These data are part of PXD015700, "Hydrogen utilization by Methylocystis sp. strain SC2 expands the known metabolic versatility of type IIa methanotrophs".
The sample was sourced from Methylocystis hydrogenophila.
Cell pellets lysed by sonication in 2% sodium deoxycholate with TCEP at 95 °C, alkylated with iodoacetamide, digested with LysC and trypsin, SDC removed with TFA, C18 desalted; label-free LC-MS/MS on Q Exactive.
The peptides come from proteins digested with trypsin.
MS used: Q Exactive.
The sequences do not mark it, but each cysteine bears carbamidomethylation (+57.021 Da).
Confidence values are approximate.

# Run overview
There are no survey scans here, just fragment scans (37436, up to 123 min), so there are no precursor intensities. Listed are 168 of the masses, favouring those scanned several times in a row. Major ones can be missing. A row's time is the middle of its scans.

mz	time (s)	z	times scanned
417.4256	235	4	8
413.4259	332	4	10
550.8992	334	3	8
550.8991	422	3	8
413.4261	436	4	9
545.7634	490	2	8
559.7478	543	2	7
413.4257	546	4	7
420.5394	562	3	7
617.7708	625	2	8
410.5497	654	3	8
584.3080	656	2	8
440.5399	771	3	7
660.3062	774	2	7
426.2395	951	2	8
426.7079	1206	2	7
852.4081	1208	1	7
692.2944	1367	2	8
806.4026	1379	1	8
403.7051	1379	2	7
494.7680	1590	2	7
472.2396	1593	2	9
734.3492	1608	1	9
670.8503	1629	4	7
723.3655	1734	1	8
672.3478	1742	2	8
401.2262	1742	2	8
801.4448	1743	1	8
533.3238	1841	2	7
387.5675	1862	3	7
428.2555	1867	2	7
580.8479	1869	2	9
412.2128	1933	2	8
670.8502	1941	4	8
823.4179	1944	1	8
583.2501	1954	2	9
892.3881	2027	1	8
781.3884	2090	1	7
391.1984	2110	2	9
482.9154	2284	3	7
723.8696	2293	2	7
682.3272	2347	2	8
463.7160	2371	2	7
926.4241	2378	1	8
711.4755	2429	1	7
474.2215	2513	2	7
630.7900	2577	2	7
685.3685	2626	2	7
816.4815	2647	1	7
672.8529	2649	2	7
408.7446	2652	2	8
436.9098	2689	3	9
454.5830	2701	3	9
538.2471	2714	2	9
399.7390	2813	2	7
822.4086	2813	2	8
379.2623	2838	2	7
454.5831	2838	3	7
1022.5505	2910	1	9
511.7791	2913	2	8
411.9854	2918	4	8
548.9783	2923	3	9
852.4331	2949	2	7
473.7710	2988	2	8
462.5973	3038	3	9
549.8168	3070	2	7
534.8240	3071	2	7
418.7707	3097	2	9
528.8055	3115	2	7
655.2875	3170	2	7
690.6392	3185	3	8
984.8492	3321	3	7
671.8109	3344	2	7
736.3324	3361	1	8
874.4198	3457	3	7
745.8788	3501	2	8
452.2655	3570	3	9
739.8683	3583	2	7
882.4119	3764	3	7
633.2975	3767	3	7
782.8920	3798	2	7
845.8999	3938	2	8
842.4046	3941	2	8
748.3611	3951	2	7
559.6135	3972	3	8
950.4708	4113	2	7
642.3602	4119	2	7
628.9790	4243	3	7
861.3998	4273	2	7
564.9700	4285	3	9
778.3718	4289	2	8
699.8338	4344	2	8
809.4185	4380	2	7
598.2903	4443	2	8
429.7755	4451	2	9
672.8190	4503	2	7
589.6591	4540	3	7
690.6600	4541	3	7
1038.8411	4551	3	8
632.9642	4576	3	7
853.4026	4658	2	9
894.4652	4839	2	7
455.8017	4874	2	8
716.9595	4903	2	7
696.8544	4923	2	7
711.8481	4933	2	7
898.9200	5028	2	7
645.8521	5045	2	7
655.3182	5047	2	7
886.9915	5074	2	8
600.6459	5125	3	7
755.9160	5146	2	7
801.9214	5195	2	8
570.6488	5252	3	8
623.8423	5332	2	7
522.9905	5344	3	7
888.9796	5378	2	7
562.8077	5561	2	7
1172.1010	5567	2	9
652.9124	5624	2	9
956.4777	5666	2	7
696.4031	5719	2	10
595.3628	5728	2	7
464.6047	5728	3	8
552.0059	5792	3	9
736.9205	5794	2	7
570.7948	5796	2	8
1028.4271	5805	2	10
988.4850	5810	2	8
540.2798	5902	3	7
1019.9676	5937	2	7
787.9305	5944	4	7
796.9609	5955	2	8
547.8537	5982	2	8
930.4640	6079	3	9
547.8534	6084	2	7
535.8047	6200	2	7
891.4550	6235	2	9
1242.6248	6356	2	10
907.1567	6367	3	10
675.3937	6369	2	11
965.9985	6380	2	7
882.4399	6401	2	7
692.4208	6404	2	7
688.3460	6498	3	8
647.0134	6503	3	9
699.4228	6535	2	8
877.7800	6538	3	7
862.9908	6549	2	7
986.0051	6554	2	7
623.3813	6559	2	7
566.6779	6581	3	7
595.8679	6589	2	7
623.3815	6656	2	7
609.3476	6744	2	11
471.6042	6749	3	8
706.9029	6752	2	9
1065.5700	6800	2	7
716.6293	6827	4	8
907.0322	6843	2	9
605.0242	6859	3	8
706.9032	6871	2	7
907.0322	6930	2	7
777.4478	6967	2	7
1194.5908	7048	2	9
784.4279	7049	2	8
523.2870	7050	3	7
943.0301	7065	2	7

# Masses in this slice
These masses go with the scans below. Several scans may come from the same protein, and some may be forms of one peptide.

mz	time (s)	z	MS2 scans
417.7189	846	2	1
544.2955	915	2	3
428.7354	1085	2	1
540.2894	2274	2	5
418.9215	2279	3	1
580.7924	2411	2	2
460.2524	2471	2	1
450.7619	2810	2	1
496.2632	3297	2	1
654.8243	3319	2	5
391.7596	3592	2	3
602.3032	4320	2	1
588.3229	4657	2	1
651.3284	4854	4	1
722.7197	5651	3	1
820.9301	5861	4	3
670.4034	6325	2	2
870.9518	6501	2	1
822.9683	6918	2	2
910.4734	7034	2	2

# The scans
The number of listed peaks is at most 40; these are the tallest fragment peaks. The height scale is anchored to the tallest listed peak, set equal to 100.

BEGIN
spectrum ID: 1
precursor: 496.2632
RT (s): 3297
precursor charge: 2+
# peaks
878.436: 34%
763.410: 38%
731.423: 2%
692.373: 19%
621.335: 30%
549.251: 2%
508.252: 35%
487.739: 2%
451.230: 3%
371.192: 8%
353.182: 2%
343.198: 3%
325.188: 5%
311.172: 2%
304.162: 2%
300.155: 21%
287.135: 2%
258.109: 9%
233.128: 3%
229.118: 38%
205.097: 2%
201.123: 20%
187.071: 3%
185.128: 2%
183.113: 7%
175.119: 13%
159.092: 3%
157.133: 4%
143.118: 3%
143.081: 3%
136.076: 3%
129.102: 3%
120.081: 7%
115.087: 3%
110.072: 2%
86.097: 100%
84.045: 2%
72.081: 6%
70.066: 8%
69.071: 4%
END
Fragment ions: no assignments
Call: no confident match

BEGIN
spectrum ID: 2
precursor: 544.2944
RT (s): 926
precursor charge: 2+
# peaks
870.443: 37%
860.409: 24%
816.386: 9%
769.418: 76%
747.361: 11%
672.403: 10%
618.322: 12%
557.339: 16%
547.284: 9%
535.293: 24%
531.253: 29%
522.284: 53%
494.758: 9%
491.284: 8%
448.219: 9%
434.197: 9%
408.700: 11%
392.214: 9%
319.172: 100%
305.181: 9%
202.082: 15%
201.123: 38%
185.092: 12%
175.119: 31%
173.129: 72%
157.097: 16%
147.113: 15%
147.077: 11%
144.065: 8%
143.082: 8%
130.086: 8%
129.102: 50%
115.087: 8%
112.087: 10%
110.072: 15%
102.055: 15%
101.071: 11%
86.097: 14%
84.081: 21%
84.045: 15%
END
Fragment ions:
| m/z | ion |
|---|---|
| 112.087 | imm(R-NH3) |
| 173.129 | a2 |
| 175.119 | y1 |
| 201.123 | b2 |
| 319.172 | y3 |
| 434.197 | y4 |
| 531.253 | y5 |
| 535.293 | parent-H2O²⁺ |
| 557.339 | b5 |
| 769.418 | b7 |
| 870.443 | y8-NH3 |
Call: TVTVRPDGSR, near certain, 99%
Source protein: SPOR domain-containing protein (F7D13_01265, A0ABX6EDM5, Methylocystis rosea)

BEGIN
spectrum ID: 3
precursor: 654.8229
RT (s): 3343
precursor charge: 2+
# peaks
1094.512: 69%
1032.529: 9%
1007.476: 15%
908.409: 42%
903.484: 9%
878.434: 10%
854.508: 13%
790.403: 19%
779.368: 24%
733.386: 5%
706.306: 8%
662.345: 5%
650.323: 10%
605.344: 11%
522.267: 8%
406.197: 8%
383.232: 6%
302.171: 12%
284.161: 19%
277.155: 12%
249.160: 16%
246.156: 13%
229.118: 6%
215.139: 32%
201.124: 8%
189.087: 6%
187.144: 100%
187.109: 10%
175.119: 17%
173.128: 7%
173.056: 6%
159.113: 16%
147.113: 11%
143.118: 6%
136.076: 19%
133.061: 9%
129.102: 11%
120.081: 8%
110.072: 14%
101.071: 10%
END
Fragment ions:
| m/z | ion |
|---|---|
| 101.071 | imm(Q) |
| 120.081 | imm(F) |
| 159.113 | internal SV-CO |
| 173.128 | internal LS-CO |
| 175.119 | y1 |
| 187.109 | internal SV |
| 187.144 | a2 |
| 201.124 | internal LS |
| 215.139 | b2 |
| 229.118 | internal VE |
| 246.156 | y2 |
| 284.161 | b3-H2O |
| 302.171 | b3 |
| 383.232 | b4-H2O |
| 522.267 | y4 |
| 650.323 | y5 |
| 779.368 | y6 |
| 908.409 | y7 |
| 1007.476 | y8 |
| 1094.512 | y9 |
Call: TLSVEEQFEAR, near certain, 99%
Source protein: Small ribosomal subunit protein uS14 (rpsN, A0A3G8M9L0, Methylocystis rosea)

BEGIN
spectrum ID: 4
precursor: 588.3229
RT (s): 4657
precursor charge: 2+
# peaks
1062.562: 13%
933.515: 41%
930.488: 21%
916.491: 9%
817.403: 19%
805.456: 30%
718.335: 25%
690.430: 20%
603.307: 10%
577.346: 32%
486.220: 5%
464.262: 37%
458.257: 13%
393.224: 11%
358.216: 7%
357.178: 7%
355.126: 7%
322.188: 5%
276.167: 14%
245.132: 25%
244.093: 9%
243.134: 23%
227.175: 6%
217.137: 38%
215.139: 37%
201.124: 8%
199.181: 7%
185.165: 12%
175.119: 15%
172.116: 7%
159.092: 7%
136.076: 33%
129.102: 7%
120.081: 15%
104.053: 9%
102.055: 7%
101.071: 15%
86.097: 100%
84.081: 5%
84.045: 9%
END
Fragment ions:
| m/z | ion |
|---|---|
| 84.045 | imm(E-H2O) |
| 86.097 | imm(L/I) |
| 101.071 | imm(Q) |
| 102.055 | imm(E) |
| 120.081 | imm(F) |
| 175.119 | y1 |
| 199.181 | internal LI-CO |
| 215.139 | a2 |
| 227.175 | internal LI |
| 243.134 | b2 |
| 244.093 | internal QD |
| 322.188 | y2 |
| 357.178 | internal QDL |
| 393.224 | y3 |
| 458.257 | y8-H2O²⁺ |
| 464.262 | y4 |
| 486.220 | b4 |
| 577.346 | y5 |
| 690.430 | y6 |
| 805.456 | y7 |
| 916.491 | y8-NH3 |
| 933.515 | y8 |
| 1062.562 | y9 |
Call: IEQDLIAAFR, near certain, 99%
Source protein: Galactokinase (galK, A0ABX6EIL2, Methylocystis rosea)

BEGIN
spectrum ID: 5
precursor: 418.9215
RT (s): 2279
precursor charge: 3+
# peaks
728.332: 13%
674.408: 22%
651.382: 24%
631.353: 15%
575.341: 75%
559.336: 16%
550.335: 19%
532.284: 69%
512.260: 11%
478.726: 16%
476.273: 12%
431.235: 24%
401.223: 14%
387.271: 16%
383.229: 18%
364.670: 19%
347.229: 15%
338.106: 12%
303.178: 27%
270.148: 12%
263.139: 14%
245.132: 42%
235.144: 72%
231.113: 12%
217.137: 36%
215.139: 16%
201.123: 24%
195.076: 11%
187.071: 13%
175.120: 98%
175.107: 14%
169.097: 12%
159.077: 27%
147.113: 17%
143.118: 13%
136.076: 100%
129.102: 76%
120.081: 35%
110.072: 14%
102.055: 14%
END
Fragment ions:
| m/z | ion |
|---|---|
| 175.120 | y1 |
| 303.178 | y3 |
| 383.229 | internal PATL |
| 431.235 | y4 |
| 532.284 | y5 |
| 631.353 | y6 |
Call: LKPATLVTQAGR, very likely, 90%
Source protein: Cystathionine beta-lyase (metC, A0ABX6EDY7, Methylocystis rosea)

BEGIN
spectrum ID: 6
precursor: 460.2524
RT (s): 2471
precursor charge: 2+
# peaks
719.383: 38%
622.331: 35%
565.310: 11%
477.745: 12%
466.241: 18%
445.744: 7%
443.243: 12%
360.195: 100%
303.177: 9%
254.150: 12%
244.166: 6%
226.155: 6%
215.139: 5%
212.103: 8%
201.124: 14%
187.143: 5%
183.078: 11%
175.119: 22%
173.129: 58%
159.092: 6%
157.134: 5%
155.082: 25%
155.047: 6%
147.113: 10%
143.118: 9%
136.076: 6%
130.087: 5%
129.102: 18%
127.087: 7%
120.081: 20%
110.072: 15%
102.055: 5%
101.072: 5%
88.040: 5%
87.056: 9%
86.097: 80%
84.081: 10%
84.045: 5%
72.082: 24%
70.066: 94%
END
Fragment ions:
| m/z | ion |
|---|---|
| 70.066 | imm(P) |
| 72.082 | imm(V) |
| 86.097 | imm(L/I) |
| 127.087 | internal PG-CO |
| 136.076 | imm(Y) |
| 155.082 | internal PG |
| 173.129 | a2 |
| 175.119 | y1 |
| 201.124 | b2 |
| 254.150 | internal PGV |
| 303.177 | y3 |
| 360.195 | y7²⁺ |
| 466.241 | y4 |
| 565.310 | y5 |
| 622.331 | y6 |
| 719.383 | y7 |
Call: SLPGVYGAR, very likely, 95%
Source protein: Galactokinase (galK, A0ABX6EIL2, Methylocystis rosea)

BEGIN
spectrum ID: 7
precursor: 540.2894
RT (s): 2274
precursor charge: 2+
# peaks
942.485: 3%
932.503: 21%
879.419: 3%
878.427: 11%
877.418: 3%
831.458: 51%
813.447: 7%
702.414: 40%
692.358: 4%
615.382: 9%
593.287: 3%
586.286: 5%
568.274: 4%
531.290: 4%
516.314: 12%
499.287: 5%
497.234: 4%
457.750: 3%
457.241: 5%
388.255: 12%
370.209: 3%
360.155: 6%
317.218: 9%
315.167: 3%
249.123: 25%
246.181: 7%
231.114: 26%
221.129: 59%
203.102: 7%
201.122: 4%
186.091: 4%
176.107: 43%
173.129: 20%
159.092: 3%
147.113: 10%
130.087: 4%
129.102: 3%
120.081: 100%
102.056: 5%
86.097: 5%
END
Fragment ions:
| m/z | ion |
|---|---|
| 102.056 | imm(E) |
| 120.081 | imm(F) |
| 129.102 | y1-H2O |
| 130.087 | y1-NH3 |
| 147.113 | y1 |
| 221.129 | a2 |
| 231.114 | b2-H2O |
| 246.181 | y2 |
| 249.123 | b2 |
| 315.167 | internal SVQ |
| 317.218 | y3 |
| 360.155 | b3-H2O |
| 370.209 | internal VQAA |
| 388.255 | y4 |
| 457.750 | y9-H2O²⁺ |
| 499.287 | y5-NH3 |
| 516.314 | y5 |
| 531.290 | parent-H2O²⁺ |
| 615.382 | y6 |
| 702.414 | y7 |
| 813.447 | y8-H2O |
| 831.458 | y8 |
| 932.503 | y9 |
Call: FTESVQAAVK, near certain, 99%
Source protein: Uncharacterized protein (F7D13_15025, A0ABX6EPE9, Methylocystis rosea)

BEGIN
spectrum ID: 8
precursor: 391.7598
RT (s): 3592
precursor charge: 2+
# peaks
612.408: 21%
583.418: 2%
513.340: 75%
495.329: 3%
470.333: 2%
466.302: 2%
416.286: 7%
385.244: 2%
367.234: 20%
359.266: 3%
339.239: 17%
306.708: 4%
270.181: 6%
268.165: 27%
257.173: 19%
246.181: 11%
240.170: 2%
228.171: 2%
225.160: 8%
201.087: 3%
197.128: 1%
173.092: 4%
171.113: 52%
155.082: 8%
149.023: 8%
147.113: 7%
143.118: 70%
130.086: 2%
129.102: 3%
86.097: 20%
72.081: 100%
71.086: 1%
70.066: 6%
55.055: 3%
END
Fragment ions:
| m/z | ion |
|---|---|
| 70.066 | imm(P) |
| 72.081 | imm(V) |
| 86.097 | imm(L/I) |
| 129.102 | y1-H2O |
| 130.086 | y1-NH3 |
| 143.118 | a2 |
| 147.113 | y1 |
| 155.082 | internal PG |
| 171.113 | b2 |
| 197.128 | internal VP |
| 228.171 | y2-H2O |
| 246.181 | y2 |
| 257.173 | y5²⁺ |
| 268.165 | internal PGL |
| 270.181 | b3 |
| 306.708 | y6²⁺ |
| 339.239 | a4 |
| 359.266 | y3 |
| 367.234 | b4 |
| 416.286 | y4 |
| 513.340 | y5 |
| 612.408 | y6 |
Call: GLVPGLVK, near certain, 99%
Source protein: Small ribosomal subunit protein uS14 (rpsN, A0A3G8M9L0, Methylocystis rosea)

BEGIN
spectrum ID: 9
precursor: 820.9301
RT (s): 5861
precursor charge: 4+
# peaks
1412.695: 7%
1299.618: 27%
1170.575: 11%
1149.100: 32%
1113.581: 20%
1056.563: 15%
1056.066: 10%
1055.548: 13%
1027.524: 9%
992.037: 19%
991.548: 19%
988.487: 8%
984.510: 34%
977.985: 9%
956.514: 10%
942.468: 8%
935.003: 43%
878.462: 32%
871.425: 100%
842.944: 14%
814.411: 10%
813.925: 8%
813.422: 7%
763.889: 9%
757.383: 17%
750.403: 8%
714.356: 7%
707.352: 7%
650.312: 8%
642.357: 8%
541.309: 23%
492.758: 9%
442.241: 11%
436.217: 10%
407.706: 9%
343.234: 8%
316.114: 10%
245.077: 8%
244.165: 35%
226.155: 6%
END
Fragment ions:
| m/z | ion |
|---|---|
| 226.155 | y2-H2O |
| 244.165 | y2 |
| 245.077 | internal DE |
| 316.114 | internal ADE |
| 343.234 | y3 |
| 407.706 | b8²⁺ |
| 436.217 | b9²⁺ |
| 442.241 | b4 |
| 492.758 | b10²⁺ |
| 541.309 | b5 |
| 642.357 | b6 |
| 650.312 | b13²⁺ |
| 750.403 | y12²⁺ |
| 757.383 | b7 |
| 814.411 | b8 |
| 842.944 | y14²⁺ |
| 871.425 | b9 |
| 878.462 | y15²⁺ |
| 935.003 | y16²⁺ |
| 956.514 | a10 |
| 984.510 | b10 |
| 991.548 | y17²⁺ |
| 1055.548 | b11 |
| 1056.066 | y18²⁺ |
| 1056.563 | y18²⁺ 13C |
| 1113.581 | y19²⁺ |
| 1149.100 | y20²⁺ |
| 1170.575 | b12 |
| 1299.618 | b13 |
| 1412.695 | b14 |
Call: RADVVTDGGIADEILANAPLREDHYFVVPK, near certain, 99%
Source protein: Aspartyl/glutamyl-tRNA(Asn/Gln) amidotransferase subunit C (gatC, A0A3G8M5A7, Methylocystis rosea)

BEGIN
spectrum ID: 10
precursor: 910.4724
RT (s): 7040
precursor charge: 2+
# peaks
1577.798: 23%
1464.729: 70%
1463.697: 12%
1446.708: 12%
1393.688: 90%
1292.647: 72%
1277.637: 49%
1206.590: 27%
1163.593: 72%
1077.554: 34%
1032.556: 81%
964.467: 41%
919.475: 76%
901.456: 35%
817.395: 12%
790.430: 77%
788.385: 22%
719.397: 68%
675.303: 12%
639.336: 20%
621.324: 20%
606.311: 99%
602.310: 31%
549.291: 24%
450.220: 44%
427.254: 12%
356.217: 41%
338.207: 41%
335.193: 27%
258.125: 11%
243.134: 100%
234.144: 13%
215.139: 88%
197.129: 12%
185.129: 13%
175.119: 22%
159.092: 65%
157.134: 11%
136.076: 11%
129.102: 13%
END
Fragment ions:
| m/z | ion |
|---|---|
| 129.102 | y1-H2O |
| 157.134 | internal LA-CO |
| 185.129 | internal LA |
| 215.139 | a2 |
| 234.144 | y2 |
| 243.134 | b2 |
| 335.193 | y3 |
| 338.207 | b3-H2O |
| 356.217 | b3 |
| 427.254 | b4 |
| 450.220 | y4 |
| 549.291 | y5 |
| 606.311 | y6 |
| 639.336 | b6-H2O |
| 719.397 | y7 |
| 788.385 | b7 |
| 790.430 | y8 |
| 919.475 | y9 |
| 1032.556 | y10 |
| 1163.593 | y11 |
| 1292.647 | y12 |
| 1393.688 | y13 |
| 1446.708 | y14-H2O |
| 1464.729 | y14 |
| 1577.798 | y15 |
Call: EILATEMLEALGVDTSK, near certain, 99%
Source protein: Protein nucleotidyltransferase YdiU (ydiU, A0A3G8M1X1, Methylocystis rosea)

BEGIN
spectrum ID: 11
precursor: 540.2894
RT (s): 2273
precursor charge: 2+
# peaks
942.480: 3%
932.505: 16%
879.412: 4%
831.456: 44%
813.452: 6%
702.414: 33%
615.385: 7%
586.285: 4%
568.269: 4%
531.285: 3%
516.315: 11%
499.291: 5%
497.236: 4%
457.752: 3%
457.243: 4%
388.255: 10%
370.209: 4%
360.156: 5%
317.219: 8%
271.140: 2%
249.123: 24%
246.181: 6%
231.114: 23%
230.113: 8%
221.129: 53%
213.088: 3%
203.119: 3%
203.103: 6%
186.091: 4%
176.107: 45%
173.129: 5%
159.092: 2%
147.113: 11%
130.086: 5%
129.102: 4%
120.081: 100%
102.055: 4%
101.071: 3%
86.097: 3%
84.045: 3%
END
Same precursor as scan 7 and at about the same time. Recurring here: that scan's y2, y3, y4, y5, y6, y7, y8 and y9.
Fragment ions:
| m/z | ion |
|---|---|
| 84.045 | imm(E-H2O) |
| 101.071 | imm(Q) |
| 102.055 | imm(E) |
| 120.081 | imm(F) |
| 129.102 | y1-H2O |
| 130.086 | y1-NH3 |
| 147.113 | y1 |
| 221.129 | a2 |
| 231.114 | b2-H2O |
| 246.181 | y2 |
| 249.123 | b2 |
| 271.140 | internal QAA |
| 317.219 | y3 |
| 360.156 | b3-H2O |
| 370.209 | internal VQAA |
| 388.255 | y4 |
| 457.752 | y9-H2O²⁺ |
| 499.291 | y5-NH3 |
| 516.315 | y5 |
| 531.285 | parent-H2O²⁺ |
| 615.385 | y6 |
| 702.414 | y7 |
| 813.452 | y8-H2O |
| 831.456 | y8 |
| 932.505 | y9 |
Call: FTESVQAAVK, near certain, 99%
Source protein: Uncharacterized protein (F7D13_15025, A0ABX6EPE9, Methylocystis rosea)

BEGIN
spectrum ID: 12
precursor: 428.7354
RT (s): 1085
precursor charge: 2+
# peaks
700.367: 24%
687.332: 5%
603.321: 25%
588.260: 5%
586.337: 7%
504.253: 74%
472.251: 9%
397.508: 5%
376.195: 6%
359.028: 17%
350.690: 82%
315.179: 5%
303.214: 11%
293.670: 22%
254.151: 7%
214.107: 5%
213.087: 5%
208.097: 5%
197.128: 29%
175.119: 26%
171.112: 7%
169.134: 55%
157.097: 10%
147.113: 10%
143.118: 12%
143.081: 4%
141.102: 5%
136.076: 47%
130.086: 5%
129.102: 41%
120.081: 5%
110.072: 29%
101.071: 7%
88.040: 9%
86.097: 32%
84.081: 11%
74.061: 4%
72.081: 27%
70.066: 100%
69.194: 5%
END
Fragment ions:
| m/z | ion |
|---|---|
| 70.066 | imm(P) |
| 72.081 | imm(V) |
| 129.102 | a2 |
| 157.097 | b2 |
| 169.134 | internal VP-CO |
| 175.119 | y1 |
| 197.128 | internal VP |
| 254.151 | b3 |
| 350.690 | y8²⁺ |
| 376.195 | y4 |
| 504.253 | y6 |
| 603.321 | y7 |
Call: GVPVGAGGSR, very likely, 85%; alternatively something unlisted, long shot, 15%
Source protein: 8-amino-7-oxononanoate synthase (F7D13_04985, A0ABX6EF48, Methylocystis rosea)

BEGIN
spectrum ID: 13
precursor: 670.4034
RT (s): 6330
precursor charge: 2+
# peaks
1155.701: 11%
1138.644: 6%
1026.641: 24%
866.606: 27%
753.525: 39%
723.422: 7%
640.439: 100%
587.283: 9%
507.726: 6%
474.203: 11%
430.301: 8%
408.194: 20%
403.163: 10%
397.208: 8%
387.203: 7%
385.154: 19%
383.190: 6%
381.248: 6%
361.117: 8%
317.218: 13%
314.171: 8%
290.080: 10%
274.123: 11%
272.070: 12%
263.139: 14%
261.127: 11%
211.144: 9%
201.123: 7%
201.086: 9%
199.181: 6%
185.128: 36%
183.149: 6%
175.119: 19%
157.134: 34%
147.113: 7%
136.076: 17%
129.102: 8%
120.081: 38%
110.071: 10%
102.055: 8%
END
Fragment ions:
| m/z | ion |
|---|---|
| 102.055 | imm(E) |
| 129.102 | y1-H2O |
| 147.113 | y1 |
| 157.134 | a2 |
| 183.149 | internal IP-CO |
| 185.128 | b2 |
| 201.086 | internal AE |
| 211.144 | internal IP |
| 272.070 | internal EC-H2O |
| 274.123 | internal CL |
| 290.080 | internal EC |
| 314.171 | b3 |
| 317.218 | y3 |
| 361.117 | internal AEC |
| 381.248 | internal PLIG |
| 385.154 | internal ECL-H2O |
| 403.163 | internal ECL |
| 430.301 | y4 |
| 474.203 | b4 |
| 587.283 | b5 |
| 640.439 | y6 |
| 753.525 | y7 |
| 866.606 | y8 |
| 1026.641 | y9 |
| 1138.644 | y10-NH3 |
Call: LAECLIPLIGLK, near certain, 99%
Source protein: Protein nucleotidyltransferase YdiU (ydiU, A0A3G8M1X1, Methylocystis rosea)

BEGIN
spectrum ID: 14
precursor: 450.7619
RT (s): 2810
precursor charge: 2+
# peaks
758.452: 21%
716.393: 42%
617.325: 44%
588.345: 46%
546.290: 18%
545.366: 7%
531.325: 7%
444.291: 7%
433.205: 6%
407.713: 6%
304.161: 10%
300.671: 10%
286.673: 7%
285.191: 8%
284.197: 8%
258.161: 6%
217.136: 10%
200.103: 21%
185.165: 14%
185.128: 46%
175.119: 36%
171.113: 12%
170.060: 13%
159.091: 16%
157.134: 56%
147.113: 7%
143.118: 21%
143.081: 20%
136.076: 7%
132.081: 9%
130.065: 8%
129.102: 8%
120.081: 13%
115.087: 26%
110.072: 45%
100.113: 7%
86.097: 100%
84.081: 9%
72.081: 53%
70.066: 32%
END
Fragment ions:
| m/z | ion |
|---|---|
| 72.081 | imm(V) |
| 86.097 | imm(L/I) |
| 143.118 | internal VA-CO |
| 157.134 | a2 |
| 171.113 | internal VA |
| 175.119 | y1 |
| 185.128 | b2 |
| 284.197 | b3 |
| 304.161 | y2 |
| 433.205 | y3 |
| 546.290 | y4 |
| 617.325 | y5 |
| 716.393 | y6 |
Call: ALVALEER, very likely, 95%
Source protein: Endonuclease/exonuclease/phosphatase family protein (EHO51_08010, A0A3G8M780, Methylocystis rosea)

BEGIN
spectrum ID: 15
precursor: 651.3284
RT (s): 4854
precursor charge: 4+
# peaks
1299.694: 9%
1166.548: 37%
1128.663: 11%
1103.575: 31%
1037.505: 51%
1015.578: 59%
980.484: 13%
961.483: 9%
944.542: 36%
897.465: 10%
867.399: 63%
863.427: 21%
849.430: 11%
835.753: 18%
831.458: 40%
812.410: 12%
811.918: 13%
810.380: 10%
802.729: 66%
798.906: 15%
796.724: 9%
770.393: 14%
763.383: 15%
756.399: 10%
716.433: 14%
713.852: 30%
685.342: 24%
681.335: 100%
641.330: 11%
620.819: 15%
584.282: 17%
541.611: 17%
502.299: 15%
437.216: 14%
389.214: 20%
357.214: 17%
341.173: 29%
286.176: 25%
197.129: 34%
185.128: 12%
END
Fragment ions:
| m/z | ion |
|---|---|
| 197.129 | b2 |
| 341.173 | y5²⁺ |
| 437.216 | y3 |
| 541.611 | b14³⁺ |
| 584.282 | y4 |
| 641.330 | b17³⁺ |
| 681.335 | y5 |
| 802.729 | y20³⁺ |
| 810.380 | y6 |
| 811.918 | b14²⁺ |
| 835.753 | y21³⁺ |
| 867.399 | y7 |
| 961.483 | b17²⁺ |
| 980.484 | y8 |
| 1037.505 | y9 |
| 1166.548 | y10 |
| 1299.694 | b11 |
Call: PVTELYRPETLHEGLGEPFFDR, near certain, 99%
Source protein: Protein nucleotidyltransferase YdiU (ydiU, A0A3G8M1X1, Methylocystis rosea)
Probable second peptide in the scan: TAIALDTILNQK, 2+, precursor 650.88. Ions: b3 286.176, b4 357.214, y3 389.214, y4 502.299, y6 716.433, y7 831.458, y8 944.542, y9 1015.578, y10 1128.663

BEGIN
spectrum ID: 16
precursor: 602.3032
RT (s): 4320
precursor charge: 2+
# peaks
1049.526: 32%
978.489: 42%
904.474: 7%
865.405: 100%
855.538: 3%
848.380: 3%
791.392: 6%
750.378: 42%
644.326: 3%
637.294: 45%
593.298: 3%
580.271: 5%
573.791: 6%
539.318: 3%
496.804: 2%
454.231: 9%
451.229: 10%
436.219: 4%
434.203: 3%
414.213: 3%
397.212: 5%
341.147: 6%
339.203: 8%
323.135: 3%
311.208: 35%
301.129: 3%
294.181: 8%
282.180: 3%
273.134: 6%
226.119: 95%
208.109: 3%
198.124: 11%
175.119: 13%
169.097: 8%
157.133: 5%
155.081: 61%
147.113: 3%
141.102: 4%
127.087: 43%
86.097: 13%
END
Fragment ions:
| m/z | ion |
|---|---|
| 86.097 | imm(L/I) |
| 127.087 | a2 |
| 141.102 | internal PA-CO |
| 155.081 | b2 |
| 169.097 | internal PA |
| 175.119 | y1 |
| 198.124 | a3 |
| 208.109 | b3-H2O |
| 226.119 | b3 |
| 282.180 | internal PAI |
| 311.208 | a4 |
| 339.203 | b4 |
| 434.203 | y3-NH3 |
| 436.219 | b5-H2O |
| 451.229 | y3 |
| 454.231 | b5 |
| 573.791 | y10²⁺ |
| 580.271 | y4 |
| 593.298 | parent-H2O²⁺ |
| 637.294 | y5 |
| 750.378 | y6 |
| 848.380 | y7-NH3 |
| 865.405 | y7 |
| 978.489 | y8 |
| 1049.526 | y9 |
Call: GPAIDLGEFER, near certain, 99%
Source protein: SPOR domain-containing protein (F7D13_01265, A0ABX6EDM5, Methylocystis rosea)

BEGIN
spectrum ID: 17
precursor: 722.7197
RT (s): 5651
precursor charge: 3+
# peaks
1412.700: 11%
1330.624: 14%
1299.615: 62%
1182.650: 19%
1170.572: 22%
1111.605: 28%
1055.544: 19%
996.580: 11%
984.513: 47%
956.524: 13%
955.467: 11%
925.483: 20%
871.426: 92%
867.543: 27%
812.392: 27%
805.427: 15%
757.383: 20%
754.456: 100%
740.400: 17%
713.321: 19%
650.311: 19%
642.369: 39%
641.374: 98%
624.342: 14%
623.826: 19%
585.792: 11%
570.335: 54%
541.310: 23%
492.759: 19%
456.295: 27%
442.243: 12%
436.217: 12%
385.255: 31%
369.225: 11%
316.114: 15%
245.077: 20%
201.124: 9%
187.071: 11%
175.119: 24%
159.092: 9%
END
Compared with scan 9, this peptide measures about 1114.55 Da lighter. Recurring here: that scan's b9²⁺, b10, b10²⁺, b11, b12, b13, b13²⁺ and b14.
Fragment ions:
| m/z | ion |
|---|---|
| 175.119 | y1 |
| 187.071 | internal AD |
| 201.124 | internal VT |
| 245.077 | internal DE |
| 316.114 | internal ADE |
| 385.255 | y3 |
| 436.217 | b9²⁺ |
| 442.243 | b4 |
| 456.295 | y4 |
| 492.759 | b10²⁺ |
| 541.310 | b5 |
| 570.335 | y5 |
| 585.792 | b12²⁺ |
| 624.342 | b6-H2O |
| 641.374 | y6 |
| 650.311 | b13²⁺ |
| 754.456 | y7 |
| 757.383 | b7 |
| 867.543 | y8 |
| 871.426 | b9 |
| 984.513 | b10 |
| 996.580 | y9 |
| 1055.544 | b11 |
| 1111.605 | y10 |
| 1170.572 | b12 |
| 1182.650 | y11 |
| 1299.615 | b13 |
| 1412.700 | b14 |
Call: RADVVTDGGIADEILANAPLR, near certain, 99%
Source protein: Aspartyl/glutamyl-tRNA(Asn/Gln) amidotransferase subunit C (gatC, A0A3G8M5A7, Methylocystis rosea)

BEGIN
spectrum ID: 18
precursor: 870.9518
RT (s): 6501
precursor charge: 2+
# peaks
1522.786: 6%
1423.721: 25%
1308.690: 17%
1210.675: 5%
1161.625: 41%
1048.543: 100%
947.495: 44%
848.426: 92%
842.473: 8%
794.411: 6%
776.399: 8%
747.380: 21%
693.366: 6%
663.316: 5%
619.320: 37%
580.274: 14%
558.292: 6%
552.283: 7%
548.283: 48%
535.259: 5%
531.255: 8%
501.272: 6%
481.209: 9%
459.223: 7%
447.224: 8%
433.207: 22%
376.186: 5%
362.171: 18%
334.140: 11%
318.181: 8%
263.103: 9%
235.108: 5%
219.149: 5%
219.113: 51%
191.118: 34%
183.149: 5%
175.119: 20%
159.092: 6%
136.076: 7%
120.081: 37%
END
Fragment ions:
| m/z | ion |
|---|---|
| 120.081 | imm(F) |
| 175.119 | y1 |
| 191.118 | a2 |
| 219.113 | b2 |
| 235.108 | internal DF-CO |
| 263.103 | internal DF |
| 318.181 | b3 |
| 362.171 | internal FVD |
| 376.186 | internal DFL |
| 433.207 | b4 |
| 531.255 | y4-NH3 |
| 548.283 | y4 |
| 552.283 | a5 |
| 580.274 | b5 |
| 619.320 | y5 |
| 693.366 | b6 |
| 747.380 | y6 |
| 776.399 | b7-H2O |
| 794.411 | b7 |
| 848.426 | y7 |
| 947.495 | y8 |
| 1048.543 | y9 |
| 1161.625 | y10 |
| 1308.690 | y11 |
| 1423.721 | y12 |
| 1522.786 | y13 |
Call: AFVDFLTVTQAPFER, near certain, 99%
Source protein: Protein nucleotidyltransferase YdiU (ydiU, A0A3G8M1X1, Methylocystis rosea)

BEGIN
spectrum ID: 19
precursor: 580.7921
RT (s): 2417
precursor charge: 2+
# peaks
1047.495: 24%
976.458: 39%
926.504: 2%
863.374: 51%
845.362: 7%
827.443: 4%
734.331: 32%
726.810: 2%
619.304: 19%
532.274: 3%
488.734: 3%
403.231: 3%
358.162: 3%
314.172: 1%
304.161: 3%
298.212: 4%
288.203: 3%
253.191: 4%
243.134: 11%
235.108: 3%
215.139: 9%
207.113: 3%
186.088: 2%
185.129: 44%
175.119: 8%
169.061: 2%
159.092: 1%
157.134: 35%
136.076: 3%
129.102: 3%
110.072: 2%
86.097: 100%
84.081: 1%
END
Fragment ions:
| m/z | ion |
|---|---|
| 86.097 | imm(L/I) |
| 157.134 | a2 |
| 175.119 | y1 |
| 185.129 | b2 |
| 215.139 | internal IE-CO |
| 243.134 | internal IE |
| 298.212 | b3 |
| 304.161 | y2 |
| 314.172 | internal AIE |
| 358.162 | internal IED |
| 403.231 | y3 |
| 488.734 | y8²⁺ |
| 532.274 | y4 |
| 619.304 | y5 |
| 734.331 | y6 |
| 845.362 | y7-H2O |
| 863.374 | y7 |
| 976.458 | y8 |
| 1047.495 | y9 |
Call: IAIEDSEVER, near certain, 99%
Source protein: Aspartyl/glutamyl-tRNA(Asn/Gln) amidotransferase subunit C (gatC, A0A3G8M5A7, Methylocystis rosea)

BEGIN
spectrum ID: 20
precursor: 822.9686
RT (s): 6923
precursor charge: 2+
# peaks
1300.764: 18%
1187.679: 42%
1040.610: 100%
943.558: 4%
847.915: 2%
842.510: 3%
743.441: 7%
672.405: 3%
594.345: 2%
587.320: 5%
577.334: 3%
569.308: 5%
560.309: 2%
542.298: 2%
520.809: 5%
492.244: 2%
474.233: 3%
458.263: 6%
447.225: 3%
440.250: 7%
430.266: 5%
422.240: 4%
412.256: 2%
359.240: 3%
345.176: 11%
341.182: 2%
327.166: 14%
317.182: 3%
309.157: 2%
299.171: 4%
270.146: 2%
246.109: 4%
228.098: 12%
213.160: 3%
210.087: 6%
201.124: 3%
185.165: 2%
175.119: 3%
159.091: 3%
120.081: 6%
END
Fragment ions:
| m/z | ion |
|---|---|
| 120.081 | imm(F) |
| 175.119 | y1 |
| 185.165 | internal VL-CO |
| 201.124 | internal TV |
| 213.160 | internal VL |
| 228.098 | b3-H2O |
| 246.109 | b3 |
| 317.182 | a4 |
| 327.166 | b4-H2O |
| 345.176 | b4 |
| 359.240 | y3 |
| 430.266 | a5 |
| 440.250 | b5-H2O |
| 458.263 | b5 |
| 520.809 | y10²⁺ |
| 587.320 | b6-H2O |
| 594.345 | y11²⁺ |
| 672.405 | y6 |
| 743.441 | y7 |
| 842.510 | y8 |
| 943.558 | y9 |
| 1040.610 | y10 |
| 1187.679 | y11 |
| 1300.764 | y12 |
Call: GSTVLFPTVAALEALR, near certain, 99%
Source protein: Cystathionine beta-lyase (metC, A0ABX6EDY7, Methylocystis rosea)

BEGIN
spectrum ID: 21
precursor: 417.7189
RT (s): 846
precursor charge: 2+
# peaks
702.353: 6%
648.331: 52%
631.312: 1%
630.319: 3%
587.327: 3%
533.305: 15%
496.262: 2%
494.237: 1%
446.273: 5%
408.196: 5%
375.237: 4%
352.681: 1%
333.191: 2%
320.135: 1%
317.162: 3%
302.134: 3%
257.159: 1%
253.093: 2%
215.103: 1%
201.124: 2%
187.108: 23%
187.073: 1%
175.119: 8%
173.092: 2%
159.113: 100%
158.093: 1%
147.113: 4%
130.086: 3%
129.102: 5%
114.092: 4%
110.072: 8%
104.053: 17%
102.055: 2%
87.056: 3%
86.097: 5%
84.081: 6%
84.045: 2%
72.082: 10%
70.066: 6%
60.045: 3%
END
Fragment ions:
| m/z | ion |
|---|---|
| 60.045 | a1 |
| 72.082 | imm(V) |
| 158.093 | y1-NH3 |
| 159.113 | a2 |
| 173.092 | internal AT |
| 175.119 | y1 |
| 187.108 | b2 |
| 201.124 | internal TV |
| 215.103 | internal VD |
| 257.159 | y2-NH3 |
| 302.134 | b3 |
| 375.237 | y3 |
| 446.273 | y4 |
| 533.305 | y5 |
| 630.319 | y6-H2O |
| 648.331 | y6 |
Call: SVDSATVR, near certain, 99%
Source protein: Aspartyl/glutamyl-tRNA(Asn/Gln) amidotransferase subunit C (gatC, A0A3G8M5A7, Methylocystis rosea)

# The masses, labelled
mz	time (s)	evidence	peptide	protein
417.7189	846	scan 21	SVDSATVR	gatC
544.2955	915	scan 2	TVTVRPDGSR	SPOR domain-containing protein (A0ABX6EDM5)
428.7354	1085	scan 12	GVPVGAGGSR	8-amino-7-oxononanoate synthase (A0ABX6EF48)
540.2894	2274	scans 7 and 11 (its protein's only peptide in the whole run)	FTESVQAAVK	Uncharacterized protein (A0ABX6EPE9) (rests on one peptide)
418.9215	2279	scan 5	LKPATLVTQAGR	metC
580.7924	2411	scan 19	IAIEDSEVER	gatC
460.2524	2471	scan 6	SLPGVYGAR	galK
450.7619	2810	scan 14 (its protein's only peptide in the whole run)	ALVALEER	Endonuclease/exonuclease/phosphatase family protein (A0A3G8M780) (rests on one peptide)
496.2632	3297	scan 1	unlabelled	-
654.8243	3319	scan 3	TLSVEEQFEAR	rpsN
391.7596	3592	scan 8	GLVPGLVK	rpsN
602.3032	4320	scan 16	GPAIDLGEFER	SPOR domain-containing protein (A0ABX6EDM5)
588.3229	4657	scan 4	IEQDLIAAFR	galK
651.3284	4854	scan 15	PVTELYRPETLHEGLGEPFFDR	ydiU
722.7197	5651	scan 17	RADVVTDGGIADEILANAPLR	gatC
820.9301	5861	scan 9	RADVVTDGGIADEILANAPLREDHYFVVPK	gatC
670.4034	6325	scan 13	LAECLIPLIGLK	ydiU
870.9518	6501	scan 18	AFVDFLTVTQAPFER	ydiU
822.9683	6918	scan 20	GSTVLFPTVAALEALR	metC
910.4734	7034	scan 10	EILATEMLEALGVDTSK	ydiU

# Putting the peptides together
- Scans 2 and 16: 2 peptides of SPOR domain-containing protein (F7D13_01265, A0ABX6EDM5, Methylocystis rosea). These scans cover residues 8-18 and 274-283 of its 437 residues.
- Scans 3 and 8: 2 peptides of Small ribosomal subunit protein uS14 (rpsN, A0A3G8M9L0, Methylocystis rosea). These scans cover residues 35-45 and 91-98 of its 101 residues.
- Scans 4 and 6: 2 peptides of Galactokinase (galK, A0ABX6EIL2, Methylocystis rosea). These scans cover residues 5-14 and 325-333 of its 396 residues.
- Scans 5 and 20: 2 peptides of Cystathionine beta-lyase (metC, A0ABX6EDY7, Methylocystis rosea). These scans cover residues 12-23 and 39-54 of its 394 residues.
- Scans 9, 17, 19 and 21: 4 peptides of Aspartyl/glutamyl-tRNA(Asn/Gln) amidotransferase subunit C (gatC, A0A3G8M5A7, Methylocystis rosea). These scans cover residues 2-9, 17-26 and 63-92 of its 95 residues.
- Scans 10, 13, 15 and 18: 4 peptides of Protein nucleotidyltransferase YdiU (ydiU, A0A3G8M1X1, Methylocystis rosea). These scans cover residues 2-23, 137-153, 309-320 and 361-375 of its 471 residues.